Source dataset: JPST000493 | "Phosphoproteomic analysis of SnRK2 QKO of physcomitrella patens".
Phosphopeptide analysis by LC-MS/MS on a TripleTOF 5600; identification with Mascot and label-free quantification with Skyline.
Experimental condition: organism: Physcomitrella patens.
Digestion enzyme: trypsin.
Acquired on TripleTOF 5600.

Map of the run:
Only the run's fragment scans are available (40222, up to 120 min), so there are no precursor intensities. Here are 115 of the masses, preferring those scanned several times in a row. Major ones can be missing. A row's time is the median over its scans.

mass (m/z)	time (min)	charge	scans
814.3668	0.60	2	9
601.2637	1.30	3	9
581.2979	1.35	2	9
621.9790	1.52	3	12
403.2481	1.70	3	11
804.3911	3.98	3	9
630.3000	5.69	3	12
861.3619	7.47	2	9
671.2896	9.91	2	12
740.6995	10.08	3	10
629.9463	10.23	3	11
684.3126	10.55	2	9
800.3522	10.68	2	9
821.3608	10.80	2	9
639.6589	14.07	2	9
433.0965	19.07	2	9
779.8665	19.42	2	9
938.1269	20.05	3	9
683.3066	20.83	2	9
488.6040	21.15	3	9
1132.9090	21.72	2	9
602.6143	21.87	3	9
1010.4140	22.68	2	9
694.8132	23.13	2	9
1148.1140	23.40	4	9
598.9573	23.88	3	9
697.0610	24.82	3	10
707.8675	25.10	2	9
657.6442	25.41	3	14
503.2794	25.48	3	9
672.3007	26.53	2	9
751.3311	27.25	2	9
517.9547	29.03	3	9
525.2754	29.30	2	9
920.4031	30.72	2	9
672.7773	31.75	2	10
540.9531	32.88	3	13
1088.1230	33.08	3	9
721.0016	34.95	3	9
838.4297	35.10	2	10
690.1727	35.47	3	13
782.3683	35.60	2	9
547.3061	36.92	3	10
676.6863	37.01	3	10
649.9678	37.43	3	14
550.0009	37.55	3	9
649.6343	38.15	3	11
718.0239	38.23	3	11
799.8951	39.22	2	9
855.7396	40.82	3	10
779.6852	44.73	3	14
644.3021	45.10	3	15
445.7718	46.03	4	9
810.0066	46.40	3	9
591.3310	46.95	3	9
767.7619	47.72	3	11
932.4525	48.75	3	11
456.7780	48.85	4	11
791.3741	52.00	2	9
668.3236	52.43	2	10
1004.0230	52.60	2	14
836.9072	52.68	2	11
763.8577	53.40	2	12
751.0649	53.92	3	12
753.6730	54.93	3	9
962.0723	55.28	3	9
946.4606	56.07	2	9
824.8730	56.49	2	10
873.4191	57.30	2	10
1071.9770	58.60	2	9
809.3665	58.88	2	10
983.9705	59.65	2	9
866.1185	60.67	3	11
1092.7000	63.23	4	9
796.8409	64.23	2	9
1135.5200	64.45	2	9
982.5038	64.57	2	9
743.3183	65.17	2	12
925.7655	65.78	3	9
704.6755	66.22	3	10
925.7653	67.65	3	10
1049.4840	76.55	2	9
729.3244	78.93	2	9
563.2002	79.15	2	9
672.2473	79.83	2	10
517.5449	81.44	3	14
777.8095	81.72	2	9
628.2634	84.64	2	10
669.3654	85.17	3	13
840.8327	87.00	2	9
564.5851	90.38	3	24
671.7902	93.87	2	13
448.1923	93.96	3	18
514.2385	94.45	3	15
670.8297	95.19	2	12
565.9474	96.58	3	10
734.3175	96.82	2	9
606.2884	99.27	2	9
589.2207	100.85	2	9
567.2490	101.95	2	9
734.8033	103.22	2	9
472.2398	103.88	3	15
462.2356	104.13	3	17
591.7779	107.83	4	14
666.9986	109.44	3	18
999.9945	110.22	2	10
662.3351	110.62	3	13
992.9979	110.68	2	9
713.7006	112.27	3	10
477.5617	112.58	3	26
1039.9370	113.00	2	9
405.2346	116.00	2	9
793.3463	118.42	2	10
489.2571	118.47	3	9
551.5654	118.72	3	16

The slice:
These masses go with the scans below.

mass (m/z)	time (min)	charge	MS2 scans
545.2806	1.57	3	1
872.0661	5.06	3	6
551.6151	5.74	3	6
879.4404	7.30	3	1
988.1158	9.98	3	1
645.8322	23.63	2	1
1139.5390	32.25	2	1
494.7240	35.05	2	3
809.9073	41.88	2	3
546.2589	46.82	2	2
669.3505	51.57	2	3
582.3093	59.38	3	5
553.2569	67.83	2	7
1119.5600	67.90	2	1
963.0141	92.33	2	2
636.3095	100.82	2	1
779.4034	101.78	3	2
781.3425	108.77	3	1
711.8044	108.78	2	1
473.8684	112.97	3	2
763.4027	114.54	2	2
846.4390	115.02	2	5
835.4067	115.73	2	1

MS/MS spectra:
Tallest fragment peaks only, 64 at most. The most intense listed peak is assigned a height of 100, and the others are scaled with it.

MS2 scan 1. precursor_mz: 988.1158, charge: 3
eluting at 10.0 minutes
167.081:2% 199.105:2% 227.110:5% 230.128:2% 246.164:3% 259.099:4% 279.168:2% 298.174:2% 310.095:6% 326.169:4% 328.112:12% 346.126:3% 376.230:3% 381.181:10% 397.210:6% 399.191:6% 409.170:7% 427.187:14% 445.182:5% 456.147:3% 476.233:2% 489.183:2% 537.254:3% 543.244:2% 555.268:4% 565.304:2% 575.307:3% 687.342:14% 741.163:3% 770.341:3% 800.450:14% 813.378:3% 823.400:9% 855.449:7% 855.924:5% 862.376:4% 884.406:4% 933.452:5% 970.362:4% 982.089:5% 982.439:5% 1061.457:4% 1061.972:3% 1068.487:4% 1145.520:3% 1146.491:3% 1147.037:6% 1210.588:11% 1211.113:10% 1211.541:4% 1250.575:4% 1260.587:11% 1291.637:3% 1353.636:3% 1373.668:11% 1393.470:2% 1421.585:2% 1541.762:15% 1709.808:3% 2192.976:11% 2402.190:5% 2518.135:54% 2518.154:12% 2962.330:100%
Top candidate: EESVPEVASASS[+79.9663]PAPAPM[+15.9949]AEEPKAEEVK, 60%; alternatively EESVPEVASAS[+79.9663]SPAPAPM[+15.9949]AEEPKAEEVK, 30%
These differ only in where the modification sits.
Ion assignments for the first candidate:
- int VPE, 326.169
- b3-18, 328.112
- b3, 346.126
- int PEVA, 397.210
- b4-18, 427.187
- y5, 575.307
- y12^2, 687.342
- y7, 800.450
- b8-18, 823.400
- y18-98^2, 933.452
- y18^2, 982.439
- y20^2, 1061.457
- b11-18, 1068.487
- b23-98^2, 1145.520
- y24-98^2, 1210.588
- y24-18^2, 1250.575
- y12, 1373.668
- b14, 1421.585
- y14, 1541.762
- y16, 1709.808
- y21, 2192.976
- y24, 2518.135
- parent, 2962.330

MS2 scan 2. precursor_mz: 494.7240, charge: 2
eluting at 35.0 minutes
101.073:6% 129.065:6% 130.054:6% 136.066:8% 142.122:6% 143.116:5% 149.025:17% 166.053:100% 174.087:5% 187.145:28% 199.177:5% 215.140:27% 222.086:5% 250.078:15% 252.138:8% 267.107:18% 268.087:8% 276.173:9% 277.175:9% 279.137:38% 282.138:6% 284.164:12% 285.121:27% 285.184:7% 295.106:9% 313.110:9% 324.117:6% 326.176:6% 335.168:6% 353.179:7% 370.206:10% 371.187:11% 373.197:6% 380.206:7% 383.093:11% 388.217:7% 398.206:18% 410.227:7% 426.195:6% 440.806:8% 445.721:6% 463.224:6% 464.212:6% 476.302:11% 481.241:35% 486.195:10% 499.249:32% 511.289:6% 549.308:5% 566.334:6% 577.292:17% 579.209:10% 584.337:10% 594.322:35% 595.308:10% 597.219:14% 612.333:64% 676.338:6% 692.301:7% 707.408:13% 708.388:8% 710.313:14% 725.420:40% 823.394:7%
Top candidate: TLS[+79.9663]SQLIM[+15.9949], 70%; alternatively T[+79.9663]LSSQLIM[+15.9949], 15%; alternatively TLSS[+79.9663]QLIM[+15.9949], 15%
These differ only in where the modification sits.
Ion assignments for the first candidate:
- y1, 166.053
- a2, 187.145
- b2, 215.140
- y2, 279.137
- b3-98, 284.164
- b4-98, 371.187
- int S[+79.9663]SQ, 383.093
- b5-98, 499.249
- b5-18, 579.209
- b5, 597.219
- b6-98, 612.333
- y6-98, 676.338
- b6-18, 692.301
- b6, 710.313
- b7-98, 725.420
- b7, 823.394

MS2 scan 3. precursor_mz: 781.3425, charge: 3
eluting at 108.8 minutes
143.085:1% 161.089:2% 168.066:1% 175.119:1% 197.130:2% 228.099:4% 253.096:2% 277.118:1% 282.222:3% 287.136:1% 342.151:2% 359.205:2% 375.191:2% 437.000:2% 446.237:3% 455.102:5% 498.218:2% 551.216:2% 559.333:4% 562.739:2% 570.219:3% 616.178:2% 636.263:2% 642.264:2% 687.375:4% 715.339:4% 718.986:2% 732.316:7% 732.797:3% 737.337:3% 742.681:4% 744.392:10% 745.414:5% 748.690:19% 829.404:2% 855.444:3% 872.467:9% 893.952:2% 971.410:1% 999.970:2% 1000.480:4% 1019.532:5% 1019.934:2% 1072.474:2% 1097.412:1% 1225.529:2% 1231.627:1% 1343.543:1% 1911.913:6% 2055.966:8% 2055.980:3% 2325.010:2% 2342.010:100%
Top candidate: TSGSGS[+79.9663]QHDRETFQGQIAAER, 55%; alternatively TSGS[+79.9663]GSQHDRETFQGQIAAER, 40%
These differ only in where the modification sits.
Ion assignments for the first candidate:
- y1, 175.119
- b3-18, 228.099
- y2-17, 287.136
- y4, 446.237
- b10-98^2, 498.218
- b11-98^2, 562.739
- y6, 687.375
- y7, 744.392
- parent-98^3, 748.690
- y14^2, 829.404
- y8-17, 855.444
- y8, 872.467
- y18-98^2, 999.970
- y18-98^2 isotope, 1000.480
- y9, 1019.532
- b19^2, 1019.934
- b12-98, 1225.529
- y11-18, 1231.627
- y17-98, 1911.913
- y19-98, 2055.966
- parent, 2342.010

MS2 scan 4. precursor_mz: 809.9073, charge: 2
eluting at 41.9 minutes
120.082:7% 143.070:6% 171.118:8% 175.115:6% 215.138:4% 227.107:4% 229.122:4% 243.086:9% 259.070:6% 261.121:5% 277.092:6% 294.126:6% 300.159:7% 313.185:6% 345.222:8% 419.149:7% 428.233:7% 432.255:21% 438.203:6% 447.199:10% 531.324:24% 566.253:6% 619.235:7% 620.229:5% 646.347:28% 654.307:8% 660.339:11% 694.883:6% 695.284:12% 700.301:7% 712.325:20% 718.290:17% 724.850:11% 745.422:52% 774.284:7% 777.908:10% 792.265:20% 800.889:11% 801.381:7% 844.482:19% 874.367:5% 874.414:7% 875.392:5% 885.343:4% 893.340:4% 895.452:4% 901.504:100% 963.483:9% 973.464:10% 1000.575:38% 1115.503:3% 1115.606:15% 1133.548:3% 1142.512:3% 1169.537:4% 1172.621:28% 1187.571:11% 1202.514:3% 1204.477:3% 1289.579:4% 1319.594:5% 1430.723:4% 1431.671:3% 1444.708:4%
Top candidate: GLEM[+15.9949]GDVGVVDVSAVR, 99%
Ion assignments:
- b3, 300.159
- y3, 345.222
- y4, 432.255
- b4, 447.199
- y5, 531.324
- b6, 619.235
- y6, 646.347
- b7-64, 654.307
- y13^2, 660.339
- b7-18, 700.301
- y14^2, 724.850
- y7, 745.422
- parent-64^2, 777.908
- parent-18^2, 800.889
- parent-17^2, 801.381
- y8, 844.482
- b9, 874.414
- y9, 901.504
- b10, 973.464
- y10, 1000.575
- y11, 1115.606
- b12-18, 1169.537
- y12, 1172.621
- b12, 1187.571
- y14-18, 1430.723
- y14-17, 1431.671
- b15, 1444.708

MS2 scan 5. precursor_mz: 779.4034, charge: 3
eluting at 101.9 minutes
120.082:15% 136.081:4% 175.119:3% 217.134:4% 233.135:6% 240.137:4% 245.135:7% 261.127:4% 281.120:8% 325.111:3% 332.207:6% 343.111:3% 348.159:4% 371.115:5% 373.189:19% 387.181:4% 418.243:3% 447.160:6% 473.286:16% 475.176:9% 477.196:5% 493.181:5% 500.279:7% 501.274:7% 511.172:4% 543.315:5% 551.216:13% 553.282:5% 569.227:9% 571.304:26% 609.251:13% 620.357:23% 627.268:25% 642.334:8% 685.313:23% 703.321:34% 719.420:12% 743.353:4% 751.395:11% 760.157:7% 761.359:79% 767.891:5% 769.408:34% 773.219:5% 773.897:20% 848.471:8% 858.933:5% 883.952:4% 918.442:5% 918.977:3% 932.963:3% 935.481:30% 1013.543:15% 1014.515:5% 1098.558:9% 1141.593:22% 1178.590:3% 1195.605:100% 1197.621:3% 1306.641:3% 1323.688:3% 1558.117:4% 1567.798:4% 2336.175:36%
Top candidate: KEEIAPTPFQPYSEVFGLQR, 99%
Ion assignments:
- F immonium, 120.082
- y1, 175.119
- b2-18, 240.137
- int PYS, 348.159
- int PFQ, 373.189
- b3, 387.181
- y4, 473.286
- b4, 500.279
- a5, 543.315
- b5, 571.304
- y5, 620.357
- y6, 719.420
- b7-18, 751.395
- b7, 769.408
- y7, 848.471
- b15^2, 858.933
- y16^2, 918.977
- y8, 935.481
- b9, 1013.543
- y9, 1098.558
- b10, 1141.593
- y10-17, 1178.590
- y10, 1195.605
- y11-17, 1306.641
- y11, 1323.688
- y13, 1567.798

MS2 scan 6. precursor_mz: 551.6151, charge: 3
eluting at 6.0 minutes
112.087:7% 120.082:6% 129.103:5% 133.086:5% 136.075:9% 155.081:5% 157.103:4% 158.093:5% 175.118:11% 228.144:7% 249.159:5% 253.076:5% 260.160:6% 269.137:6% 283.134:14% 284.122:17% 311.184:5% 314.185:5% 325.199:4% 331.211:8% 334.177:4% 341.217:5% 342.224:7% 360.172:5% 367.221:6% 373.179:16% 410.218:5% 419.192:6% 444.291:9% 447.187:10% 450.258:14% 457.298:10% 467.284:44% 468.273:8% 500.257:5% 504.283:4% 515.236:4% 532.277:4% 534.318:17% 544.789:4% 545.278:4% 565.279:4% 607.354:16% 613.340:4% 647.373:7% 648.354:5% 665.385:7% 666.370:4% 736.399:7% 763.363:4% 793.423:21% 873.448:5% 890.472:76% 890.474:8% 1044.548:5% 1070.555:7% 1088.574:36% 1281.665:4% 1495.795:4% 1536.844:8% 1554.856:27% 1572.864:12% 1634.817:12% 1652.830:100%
Top candidate: RART[+79.9663]PTPGEYLGVR, 99%
Ion assignments:
- R-17 immonium, 112.087
- Y immonium, 136.075
- int PG, 155.081
- y1-17, 158.093
- y1, 175.118
- b2, 228.144
- b4^2, 283.134
- int PGE, 284.122
- y3-17, 314.185
- y3, 331.211
- int YLG, 334.177
- b3-17, 367.221
- b6-18^2, 373.179
- y4, 444.291
- int PGEY, 447.187
- b4-98, 467.284
- y10^2, 544.789
- y5, 607.354
- b6-98, 665.385
- y6, 736.399
- b6, 763.363
- y7, 793.423
- y8-17, 873.448
- y8, 890.472
- y10-18, 1070.555
- y10, 1088.574
- b12-98, 1281.665
- parent, 1652.830

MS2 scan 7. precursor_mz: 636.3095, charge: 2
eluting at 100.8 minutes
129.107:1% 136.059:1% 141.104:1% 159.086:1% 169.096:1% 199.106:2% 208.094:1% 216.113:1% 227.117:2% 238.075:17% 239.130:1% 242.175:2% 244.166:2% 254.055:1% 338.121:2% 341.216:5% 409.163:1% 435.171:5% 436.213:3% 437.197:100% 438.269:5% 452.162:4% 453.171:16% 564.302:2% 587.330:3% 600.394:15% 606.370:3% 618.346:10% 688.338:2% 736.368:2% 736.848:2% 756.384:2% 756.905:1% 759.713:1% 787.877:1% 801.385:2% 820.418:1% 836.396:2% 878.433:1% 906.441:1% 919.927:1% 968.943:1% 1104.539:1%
Top candidate: no reliable match

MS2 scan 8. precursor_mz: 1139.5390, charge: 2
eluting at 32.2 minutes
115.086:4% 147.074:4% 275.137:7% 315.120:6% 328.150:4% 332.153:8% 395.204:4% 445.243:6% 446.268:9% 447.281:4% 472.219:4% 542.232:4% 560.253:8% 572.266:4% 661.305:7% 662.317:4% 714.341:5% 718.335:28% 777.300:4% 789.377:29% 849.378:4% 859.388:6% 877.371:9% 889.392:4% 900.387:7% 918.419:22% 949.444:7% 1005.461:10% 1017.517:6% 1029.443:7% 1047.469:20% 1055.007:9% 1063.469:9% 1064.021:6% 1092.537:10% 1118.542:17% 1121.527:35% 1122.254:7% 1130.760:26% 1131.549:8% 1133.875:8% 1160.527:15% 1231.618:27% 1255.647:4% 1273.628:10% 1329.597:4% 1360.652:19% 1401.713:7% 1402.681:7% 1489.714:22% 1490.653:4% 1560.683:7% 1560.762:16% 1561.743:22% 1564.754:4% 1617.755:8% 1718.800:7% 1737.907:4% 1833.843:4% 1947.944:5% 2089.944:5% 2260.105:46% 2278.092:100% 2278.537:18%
Top candidate: DVPTEATYQLLEEAGTDLGQQ, 99%
Ion assignments:
- y1, 147.074
- y2, 275.137
- int PTE, 328.150
- y3, 332.153
- y4, 445.243
- y6, 661.305
- b7, 714.341
- y7, 718.335
- y8, 789.377
- b8-18, 859.388
- y9, 918.419
- b9, 1005.461
- y10-18, 1029.443
- y10, 1047.469
- b10, 1118.542
- y11, 1160.527
- b11, 1231.618
- y12, 1273.628
- b12, 1360.652
- y13, 1401.713
- b13, 1489.714
- b14, 1560.762
- y14, 1564.754
- b15, 1617.755
- b16, 1718.800
- b17, 1833.843
- parent, 2278.092

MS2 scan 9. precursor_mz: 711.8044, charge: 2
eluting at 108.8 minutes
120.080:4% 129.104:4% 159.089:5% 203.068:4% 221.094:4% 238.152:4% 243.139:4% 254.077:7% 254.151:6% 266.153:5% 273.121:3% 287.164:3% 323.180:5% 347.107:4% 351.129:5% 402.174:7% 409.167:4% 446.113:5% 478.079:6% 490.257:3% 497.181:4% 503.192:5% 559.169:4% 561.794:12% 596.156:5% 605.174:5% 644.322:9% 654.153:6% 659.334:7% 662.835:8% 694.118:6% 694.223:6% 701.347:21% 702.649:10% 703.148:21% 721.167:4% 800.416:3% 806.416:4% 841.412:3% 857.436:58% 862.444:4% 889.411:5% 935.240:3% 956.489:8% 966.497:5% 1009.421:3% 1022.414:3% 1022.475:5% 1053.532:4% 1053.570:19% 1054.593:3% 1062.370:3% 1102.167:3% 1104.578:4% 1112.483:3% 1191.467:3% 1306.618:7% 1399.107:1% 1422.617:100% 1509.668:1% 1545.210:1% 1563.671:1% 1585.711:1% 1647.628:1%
Top candidate: DSS[+79.9663]PVGVGAHFNR, 90%
Ion assignments:
- F immonium, 120.080
- b2, 203.068
- int PVG, 254.151
- y11-98^2, 561.794
- y5, 644.322
- parent-98^2, 662.835
- y6, 701.347
- y7, 800.416
- y8, 857.436
- b10-98, 889.411
- y9, 956.489
- y10, 1053.570
- parent, 1422.617

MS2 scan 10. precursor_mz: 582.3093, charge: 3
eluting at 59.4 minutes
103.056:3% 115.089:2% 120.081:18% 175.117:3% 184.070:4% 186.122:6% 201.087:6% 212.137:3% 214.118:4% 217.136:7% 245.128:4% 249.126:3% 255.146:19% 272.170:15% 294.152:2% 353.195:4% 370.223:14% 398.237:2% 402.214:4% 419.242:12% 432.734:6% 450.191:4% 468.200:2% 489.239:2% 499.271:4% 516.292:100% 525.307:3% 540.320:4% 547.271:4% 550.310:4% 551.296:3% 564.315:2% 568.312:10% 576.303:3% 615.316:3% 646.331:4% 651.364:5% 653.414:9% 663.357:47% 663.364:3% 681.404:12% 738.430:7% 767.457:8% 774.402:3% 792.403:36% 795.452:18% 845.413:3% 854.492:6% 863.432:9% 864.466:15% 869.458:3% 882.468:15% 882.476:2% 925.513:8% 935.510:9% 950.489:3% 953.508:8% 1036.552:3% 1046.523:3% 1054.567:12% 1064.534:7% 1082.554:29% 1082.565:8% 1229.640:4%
Top candidate: NVRPTLGGSAEFPFPR, 99%
Ion assignments:
- F immonium, 120.081
- y1, 175.117
- a2, 186.122
- int AE, 201.087
- b2, 214.118
- int FP, 245.128
- y2-17, 255.146
- y2, 272.170
- b3-17, 353.195
- b3, 370.223
- y3-17, 402.214
- y3, 419.242
- b9-18^2, 432.734
- y4-17, 499.271
- y4, 516.292
- b5-18, 550.310
- b5-17, 551.296
- b5, 568.312
- parent-18^3, 576.303
- b12^2, 615.316
- y5-17, 646.331
- y5, 663.364
- b6, 681.404
- b7, 738.430
- a8, 767.457
- y6-18, 774.402
- y6, 792.403
- b8, 795.452
- y7, 863.432
- b9-18, 864.466
- b9, 882.476
- b10-18, 935.510
- y8, 950.489
- b10, 953.508
- y10-18, 1046.523
- a11, 1054.567
- y10, 1064.534
- b11, 1082.554
- b12, 1229.640

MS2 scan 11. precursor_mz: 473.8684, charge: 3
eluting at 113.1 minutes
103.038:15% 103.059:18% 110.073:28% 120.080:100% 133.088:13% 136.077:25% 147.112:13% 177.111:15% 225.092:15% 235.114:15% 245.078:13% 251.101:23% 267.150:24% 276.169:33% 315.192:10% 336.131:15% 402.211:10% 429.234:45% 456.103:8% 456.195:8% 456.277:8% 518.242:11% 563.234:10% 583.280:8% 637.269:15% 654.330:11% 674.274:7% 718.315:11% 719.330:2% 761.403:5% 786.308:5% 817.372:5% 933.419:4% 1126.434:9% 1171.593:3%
Top candidate: FFEDYAESHM[+15.9949]K, 95%
Ion assignments:
- H immonium, 110.073
- F immonium, 120.080
- Y immonium, 136.077
- y1, 147.112
- int ED, 245.078
- a2, 267.150
- y4, 518.242
- y9^2, 563.234
- y5-64, 583.280
- y6, 718.315
- b9, 1126.434

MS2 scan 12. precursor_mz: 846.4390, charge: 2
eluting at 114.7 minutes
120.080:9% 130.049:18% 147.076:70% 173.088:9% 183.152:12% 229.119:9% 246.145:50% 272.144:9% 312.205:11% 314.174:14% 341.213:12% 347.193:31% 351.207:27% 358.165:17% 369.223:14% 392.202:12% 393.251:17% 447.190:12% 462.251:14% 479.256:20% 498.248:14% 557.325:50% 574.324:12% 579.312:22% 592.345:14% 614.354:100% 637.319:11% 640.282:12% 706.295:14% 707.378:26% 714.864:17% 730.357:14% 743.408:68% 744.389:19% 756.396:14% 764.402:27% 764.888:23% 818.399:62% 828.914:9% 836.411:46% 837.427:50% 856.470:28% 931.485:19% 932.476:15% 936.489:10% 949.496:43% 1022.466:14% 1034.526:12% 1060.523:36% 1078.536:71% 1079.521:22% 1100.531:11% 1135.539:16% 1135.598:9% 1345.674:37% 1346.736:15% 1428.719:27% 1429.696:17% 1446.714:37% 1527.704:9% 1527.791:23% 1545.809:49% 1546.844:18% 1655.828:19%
Top candidate: LTYTLDEIEGPLTVQ, 99%
Ion assignments:
- y1-17, 130.049
- y1, 147.076
- y2-17, 229.119
- y2, 246.145
- y3, 347.193
- b4, 479.256
- y5, 557.325
- b5-18, 574.324
- b5, 592.345
- y6, 614.354
- y7, 743.408
- b7-18, 818.399
- b7, 836.411
- parent-18^2, 837.427
- y8, 856.470
- b8-18, 931.485
- b8, 949.496
- b9-18, 1060.523
- b9, 1078.536
- y10, 1100.531
- b10, 1135.539
- b12, 1345.674
- b13-18, 1428.719
- b13, 1446.714
- b14-18, 1527.791
- b14, 1545.809

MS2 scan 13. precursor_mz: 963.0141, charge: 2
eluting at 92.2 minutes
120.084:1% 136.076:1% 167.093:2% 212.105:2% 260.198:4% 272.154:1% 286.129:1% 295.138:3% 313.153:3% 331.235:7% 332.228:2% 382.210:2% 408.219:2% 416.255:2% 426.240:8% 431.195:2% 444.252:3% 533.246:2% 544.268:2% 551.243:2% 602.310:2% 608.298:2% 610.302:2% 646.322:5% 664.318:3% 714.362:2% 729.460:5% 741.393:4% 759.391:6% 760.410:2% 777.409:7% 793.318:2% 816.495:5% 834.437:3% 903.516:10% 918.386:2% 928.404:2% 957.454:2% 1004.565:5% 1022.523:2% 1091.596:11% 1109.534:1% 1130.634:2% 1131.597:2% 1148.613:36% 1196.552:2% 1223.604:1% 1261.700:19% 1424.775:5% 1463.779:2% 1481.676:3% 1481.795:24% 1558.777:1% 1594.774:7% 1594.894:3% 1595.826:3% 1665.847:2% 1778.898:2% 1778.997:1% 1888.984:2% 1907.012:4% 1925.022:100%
Top candidate: GATTIGYLGSTSSGDLLAIK, 99%
Ion assignments:
- Y immonium, 136.076
- b3-18, 212.105
- y2, 260.198
- b4-18, 313.153
- y3, 331.235
- a5, 416.255
- b5-18, 426.240
- b5, 444.252
- b7-18, 646.322
- b7, 664.318
- y7, 729.460
- y15^2, 741.393
- b8-18, 759.391
- b8, 777.409
- y8, 816.495
- b9, 834.437
- y9, 903.516
- y10, 1004.565
- b11, 1022.523
- y11, 1091.596
- b12, 1109.534
- y12-17, 1131.597
- y12, 1148.613
- y13, 1261.700
- y14, 1424.775
- y15-18, 1463.779
- y15, 1481.795
- b17, 1594.774
- y16, 1594.894
- b18, 1665.847
- b19, 1778.898
- parent, 1925.022

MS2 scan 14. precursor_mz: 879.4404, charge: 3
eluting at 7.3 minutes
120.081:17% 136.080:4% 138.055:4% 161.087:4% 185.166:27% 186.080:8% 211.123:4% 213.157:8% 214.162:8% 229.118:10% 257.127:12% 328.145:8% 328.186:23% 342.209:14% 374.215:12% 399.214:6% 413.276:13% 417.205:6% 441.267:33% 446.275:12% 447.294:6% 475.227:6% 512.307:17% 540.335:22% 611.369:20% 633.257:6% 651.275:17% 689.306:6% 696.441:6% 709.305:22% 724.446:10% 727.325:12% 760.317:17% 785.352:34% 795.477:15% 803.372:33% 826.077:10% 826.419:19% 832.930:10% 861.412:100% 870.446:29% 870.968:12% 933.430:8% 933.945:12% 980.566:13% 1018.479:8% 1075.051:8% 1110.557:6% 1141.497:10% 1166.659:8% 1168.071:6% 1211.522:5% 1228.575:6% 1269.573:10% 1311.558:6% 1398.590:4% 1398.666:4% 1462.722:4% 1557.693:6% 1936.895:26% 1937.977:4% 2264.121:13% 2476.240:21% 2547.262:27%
Top candidate: LVEVVAIANAVSGNKDEEYFAANAAA, 90%
Ion assignments:
- F immonium, 120.081
- a2, 185.166
- b2, 213.157
- int VEV, 328.186
- b3, 342.209
- a4, 413.276
- y5, 417.205
- b4, 441.267
- b5, 540.335
- b6, 611.369
- b7, 724.446
- y14-17^2, 727.325
- b8, 795.477
- b10, 980.566
- b20^2, 1075.051
- b21^2, 1110.557
- b12, 1166.659
- y15, 1557.693
- b24, 2476.240
- b25, 2547.262

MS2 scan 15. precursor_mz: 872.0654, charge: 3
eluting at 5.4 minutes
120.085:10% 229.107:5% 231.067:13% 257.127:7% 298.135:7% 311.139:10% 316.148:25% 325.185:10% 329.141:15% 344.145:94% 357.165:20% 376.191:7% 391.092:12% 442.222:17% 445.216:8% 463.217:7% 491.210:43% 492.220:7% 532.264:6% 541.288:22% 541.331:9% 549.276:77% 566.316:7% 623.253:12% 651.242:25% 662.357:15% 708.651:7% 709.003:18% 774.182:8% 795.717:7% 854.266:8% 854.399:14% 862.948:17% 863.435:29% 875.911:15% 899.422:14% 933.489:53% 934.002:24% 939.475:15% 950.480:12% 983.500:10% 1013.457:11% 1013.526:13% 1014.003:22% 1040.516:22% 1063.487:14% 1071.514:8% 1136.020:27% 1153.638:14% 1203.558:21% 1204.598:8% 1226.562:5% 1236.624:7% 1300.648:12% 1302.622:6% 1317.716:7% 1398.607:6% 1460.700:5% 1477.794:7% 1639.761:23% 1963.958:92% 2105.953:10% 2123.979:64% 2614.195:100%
Top candidate: DDLFC[+57.0215]PVQGAIM[+15.9949]ITAS[+79.9663]HLPYNR, 85%
Ion assignments:
- a3, 316.148
- int PVQ, 325.185
- b3, 344.145
- a4, 463.217
- b4, 491.210
- y4, 549.276
- b5, 651.242
- y5, 662.357
- y15-17^2, 875.911
- y17-98^2, 933.489
- y8-98, 939.475
- y9-98, 1040.516
- y19^2, 1136.020
- y11-98, 1300.648
- y11, 1398.607
- y14, 1639.761
- y17, 1963.958
- y18-18, 2105.953
- y18, 2123.979

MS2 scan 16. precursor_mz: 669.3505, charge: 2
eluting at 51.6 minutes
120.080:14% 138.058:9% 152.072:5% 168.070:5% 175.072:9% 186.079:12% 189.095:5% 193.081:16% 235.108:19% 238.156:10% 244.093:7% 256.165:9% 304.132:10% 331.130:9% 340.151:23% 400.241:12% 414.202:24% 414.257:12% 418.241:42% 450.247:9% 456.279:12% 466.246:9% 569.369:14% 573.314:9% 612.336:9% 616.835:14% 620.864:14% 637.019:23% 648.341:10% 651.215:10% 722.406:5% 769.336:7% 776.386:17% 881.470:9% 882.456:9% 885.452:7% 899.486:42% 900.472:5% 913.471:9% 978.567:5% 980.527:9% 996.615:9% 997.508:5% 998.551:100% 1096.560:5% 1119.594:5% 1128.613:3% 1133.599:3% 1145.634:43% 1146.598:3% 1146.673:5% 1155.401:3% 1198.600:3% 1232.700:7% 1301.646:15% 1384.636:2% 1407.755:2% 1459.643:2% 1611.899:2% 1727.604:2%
Top candidate: KLDVISNEVFSS, 99%
Ion assignments:
- F immonium, 120.080
- y2-18, 175.072
- y2, 193.081
- int FS, 235.108
- int NE, 244.093
- y3, 340.151
- b8^2, 450.247
- b4, 456.279
- b5, 569.369
- b10^2, 573.314
- b11^2, 616.835
- y7, 769.336
- b8-18, 881.470
- b8-17, 882.456
- b8, 899.486
- b9-18, 980.527
- b9, 998.551
- b10-17, 1128.613
- b10, 1145.634

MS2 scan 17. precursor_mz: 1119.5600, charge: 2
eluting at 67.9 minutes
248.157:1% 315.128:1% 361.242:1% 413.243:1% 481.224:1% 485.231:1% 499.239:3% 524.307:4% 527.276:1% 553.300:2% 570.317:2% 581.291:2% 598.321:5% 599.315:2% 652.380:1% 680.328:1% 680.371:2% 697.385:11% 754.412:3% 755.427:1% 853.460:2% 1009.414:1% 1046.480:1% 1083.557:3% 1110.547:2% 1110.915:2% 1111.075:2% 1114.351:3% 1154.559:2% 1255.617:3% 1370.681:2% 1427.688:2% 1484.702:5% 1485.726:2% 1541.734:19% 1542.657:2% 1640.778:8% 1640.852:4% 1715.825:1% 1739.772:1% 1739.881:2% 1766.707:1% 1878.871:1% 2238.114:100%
Top candidate: GQELAVVGGGDTATEESLYLTK, 99%
Ion assignments:
- y2, 248.157
- b3, 315.128
- y3, 361.242
- y4, 524.307
- b6-17, 581.291
- b6, 598.321
- b7-17, 680.371
- b7, 697.385
- b8, 754.412
- y7, 853.460
- y9, 1083.557
- parent-18^2, 1110.547
- y11, 1255.617
- y12, 1370.681
- y13, 1427.688
- y14, 1484.702
- y15, 1541.734
- y16, 1640.778
- y17, 1739.881
- parent, 2238.114

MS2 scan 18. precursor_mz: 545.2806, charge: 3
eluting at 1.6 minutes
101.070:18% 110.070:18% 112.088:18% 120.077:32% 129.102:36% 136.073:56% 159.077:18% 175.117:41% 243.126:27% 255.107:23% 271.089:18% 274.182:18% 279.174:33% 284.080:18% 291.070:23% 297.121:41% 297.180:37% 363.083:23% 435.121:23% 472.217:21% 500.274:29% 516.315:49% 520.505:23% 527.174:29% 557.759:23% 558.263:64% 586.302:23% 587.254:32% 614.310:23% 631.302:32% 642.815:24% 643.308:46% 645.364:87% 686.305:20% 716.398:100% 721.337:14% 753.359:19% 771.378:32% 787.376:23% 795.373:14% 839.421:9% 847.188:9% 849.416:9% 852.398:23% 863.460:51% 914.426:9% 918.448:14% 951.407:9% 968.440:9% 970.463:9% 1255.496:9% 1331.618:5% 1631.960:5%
Top candidate: KQSGGQGQFAEIEVR, 99%
Ion assignments:
- Q immonium, 101.070
- R-17 immonium, 112.088
- b2-18^2, 120.077
- y1, 175.117
- y2, 274.182
- y4, 516.315
- b6, 586.302
- b7, 643.308
- y5, 645.364
- y6, 716.398
- y14^2, 753.359
- b8, 771.378
- y7, 863.460
- b9, 918.448

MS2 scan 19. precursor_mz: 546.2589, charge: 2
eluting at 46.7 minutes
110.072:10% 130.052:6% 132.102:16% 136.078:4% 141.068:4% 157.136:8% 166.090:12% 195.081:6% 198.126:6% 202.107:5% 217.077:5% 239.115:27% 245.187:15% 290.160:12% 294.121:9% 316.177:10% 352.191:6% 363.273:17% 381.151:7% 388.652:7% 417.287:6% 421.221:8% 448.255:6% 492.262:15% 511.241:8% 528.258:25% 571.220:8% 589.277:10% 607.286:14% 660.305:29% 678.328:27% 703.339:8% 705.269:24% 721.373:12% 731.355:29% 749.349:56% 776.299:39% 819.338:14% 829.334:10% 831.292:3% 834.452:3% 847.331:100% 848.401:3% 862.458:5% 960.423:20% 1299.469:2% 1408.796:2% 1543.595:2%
Top candidate: HTLS[+79.9663]ADAAIL, 98%
Ion assignments:
- H immonium, 110.072
- y1, 132.102
- b2, 239.115
- y2, 245.187
- b7^2, 388.652
- b4-98, 421.221
- b5-98, 492.262
- b6-98, 607.286
- b7-98, 678.328
- b6, 705.269
- b8-98, 749.349
- b7, 776.299
- a8, 819.338
- b8-18, 829.334
- b8, 847.331
- b9, 960.423

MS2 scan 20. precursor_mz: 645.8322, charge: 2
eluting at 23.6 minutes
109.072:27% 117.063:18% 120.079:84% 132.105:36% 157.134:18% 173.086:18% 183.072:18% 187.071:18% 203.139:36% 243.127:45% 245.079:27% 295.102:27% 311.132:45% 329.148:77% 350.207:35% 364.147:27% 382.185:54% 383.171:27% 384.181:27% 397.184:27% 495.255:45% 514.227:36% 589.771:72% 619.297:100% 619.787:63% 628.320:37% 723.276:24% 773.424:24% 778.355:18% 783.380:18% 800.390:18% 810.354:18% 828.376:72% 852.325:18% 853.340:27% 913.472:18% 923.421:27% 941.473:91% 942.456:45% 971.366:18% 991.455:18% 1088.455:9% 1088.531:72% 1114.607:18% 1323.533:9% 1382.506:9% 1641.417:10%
Top candidate: EAQAIADELFAL, 80%
Ion assignments:
- F immonium, 120.079
- y2, 203.139
- b3-18, 311.132
- b3, 329.148
- y3, 350.207
- b5-18, 495.255
- b8-18, 810.354
- b8, 828.376
- a9, 913.472
- b9, 941.473
- b10, 1088.531

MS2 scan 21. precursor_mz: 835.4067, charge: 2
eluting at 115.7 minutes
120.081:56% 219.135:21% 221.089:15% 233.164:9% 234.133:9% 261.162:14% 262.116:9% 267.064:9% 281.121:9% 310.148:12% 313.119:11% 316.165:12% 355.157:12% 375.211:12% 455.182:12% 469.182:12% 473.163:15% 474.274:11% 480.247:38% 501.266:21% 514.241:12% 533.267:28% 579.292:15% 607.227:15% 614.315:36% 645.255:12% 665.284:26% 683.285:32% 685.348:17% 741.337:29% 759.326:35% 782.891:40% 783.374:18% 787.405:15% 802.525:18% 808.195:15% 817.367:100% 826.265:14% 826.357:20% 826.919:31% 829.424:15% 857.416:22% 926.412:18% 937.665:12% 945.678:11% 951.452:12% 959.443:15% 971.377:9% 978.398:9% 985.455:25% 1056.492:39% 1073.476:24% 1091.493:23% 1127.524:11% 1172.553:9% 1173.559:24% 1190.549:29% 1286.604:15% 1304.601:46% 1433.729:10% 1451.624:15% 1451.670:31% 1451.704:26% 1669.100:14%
Top candidate: LVDTNAAGDSFVGGFLS, 99%
Ion assignments:
- F immonium, 120.081
- y2, 219.135
- int GGF, 262.116
- y5, 480.247
- b6, 614.315
- b7, 685.348
- b10-18, 926.412
- y10, 985.455
- y11, 1056.492
- b11-18, 1073.476
- b11, 1091.493
- y12, 1127.524
- b12-18, 1172.553
- b12-17, 1173.559
- b12, 1190.549
- b14-18, 1286.604
- b14, 1304.601
- b15, 1451.670

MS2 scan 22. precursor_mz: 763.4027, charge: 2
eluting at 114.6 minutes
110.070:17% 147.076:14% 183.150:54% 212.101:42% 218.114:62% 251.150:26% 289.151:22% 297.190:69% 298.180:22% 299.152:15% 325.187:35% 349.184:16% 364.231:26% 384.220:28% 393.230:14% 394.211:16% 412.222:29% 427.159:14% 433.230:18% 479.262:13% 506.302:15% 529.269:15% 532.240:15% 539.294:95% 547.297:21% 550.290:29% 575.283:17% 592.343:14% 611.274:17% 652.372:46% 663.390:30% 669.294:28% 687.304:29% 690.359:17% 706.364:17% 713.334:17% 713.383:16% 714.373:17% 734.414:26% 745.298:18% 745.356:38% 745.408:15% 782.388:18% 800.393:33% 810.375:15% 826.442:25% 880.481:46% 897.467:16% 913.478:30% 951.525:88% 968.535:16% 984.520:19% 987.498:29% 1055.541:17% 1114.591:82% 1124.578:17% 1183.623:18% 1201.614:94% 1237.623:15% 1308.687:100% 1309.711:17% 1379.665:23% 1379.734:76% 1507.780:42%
Top candidate: GGPISYADLIHIAAQ, 99%
Ion assignments:
- H immonium, 110.070
- y1, 147.076
- b3, 212.101
- y2, 218.114
- int IH, 251.150
- y3, 289.151
- a4, 297.190
- b4, 325.187
- int LIH, 364.231
- b5-18, 394.211
- b5, 412.222
- int DLIH, 479.262
- y5, 539.294
- b6, 575.283
- y6, 652.372
- b14^2, 690.359
- y8, 880.481
- y9, 951.525
- b10, 987.498
- y10, 1114.591
- b11, 1124.578
- y11-18, 1183.623
- y11, 1201.614
- b13, 1308.687
- b14, 1379.734

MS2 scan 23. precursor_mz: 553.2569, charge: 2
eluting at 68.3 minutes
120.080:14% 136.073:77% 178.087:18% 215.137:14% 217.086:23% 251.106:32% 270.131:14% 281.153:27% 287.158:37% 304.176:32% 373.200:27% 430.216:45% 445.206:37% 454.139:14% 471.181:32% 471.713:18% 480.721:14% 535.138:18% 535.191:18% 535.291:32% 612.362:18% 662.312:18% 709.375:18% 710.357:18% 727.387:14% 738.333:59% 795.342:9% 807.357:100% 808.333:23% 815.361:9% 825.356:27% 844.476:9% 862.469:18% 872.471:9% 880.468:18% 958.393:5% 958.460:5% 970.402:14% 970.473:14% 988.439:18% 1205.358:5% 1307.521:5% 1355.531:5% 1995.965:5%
Top candidate: FRS[+79.9663]GPLSYV, 99%
Ion assignments:
- F immonium, 120.080
- Y immonium, 136.073
- int SY, 251.106
- y2, 281.153
- b2, 304.176
- b3-98, 373.200
- b4-98, 430.216
- b3, 471.181
- b7-98, 727.387
- b6, 738.333
- b7-18, 807.357
- b7-17, 808.333
- b7, 825.356
- b8-18, 970.402
- b8, 988.439

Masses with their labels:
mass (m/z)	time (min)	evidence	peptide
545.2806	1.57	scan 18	KQSGGQGQFAEIEVR
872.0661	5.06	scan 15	DDLFC[+57.0215]PVQGAIM[+15.9949]ITAS[+79.9663]HLPYNR
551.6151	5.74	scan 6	RART[+79.9663]PTPGEYLGVR
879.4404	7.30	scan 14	LVEVVAIANAVSGNKDEEYFAANAAA
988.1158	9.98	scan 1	EESVPEVASASS[+79.9663]PAPAPM[+15.9949]AEEPKAEEVK (site uncertain)
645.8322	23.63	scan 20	EAQAIADELFAL (uncertain)
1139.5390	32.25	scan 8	DVPTEATYQLLEEAGTDLGQQ
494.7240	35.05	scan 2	TLS[+79.9663]SQLIM[+15.9949] (site uncertain)
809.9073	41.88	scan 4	GLEM[+15.9949]GDVGVVDVSAVR
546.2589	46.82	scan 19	HTLS[+79.9663]ADAAIL
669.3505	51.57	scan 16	KLDVISNEVFSS
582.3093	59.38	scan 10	NVRPTLGGSAEFPFPR
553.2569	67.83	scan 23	FRS[+79.9663]GPLSYV
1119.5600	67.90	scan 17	GQELAVVGGGDTATEESLYLTK
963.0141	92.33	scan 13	GATTIGYLGSTSSGDLLAIK
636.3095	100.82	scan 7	unlabelled
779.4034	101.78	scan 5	KEEIAPTPFQPYSEVFGLQR
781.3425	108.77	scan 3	TSGSGS[+79.9663]QHDRETFQGQIAAER (site uncertain)
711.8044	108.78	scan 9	DSS[+79.9663]PVGVGAHFNR
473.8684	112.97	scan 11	FFEDYAESHM[+15.9949]K
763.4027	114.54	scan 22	GGPISYADLIHIAAQ
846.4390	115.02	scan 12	LTYTLDEIEGPLTVQ
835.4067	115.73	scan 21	LVDTNAAGDSFVGGFLS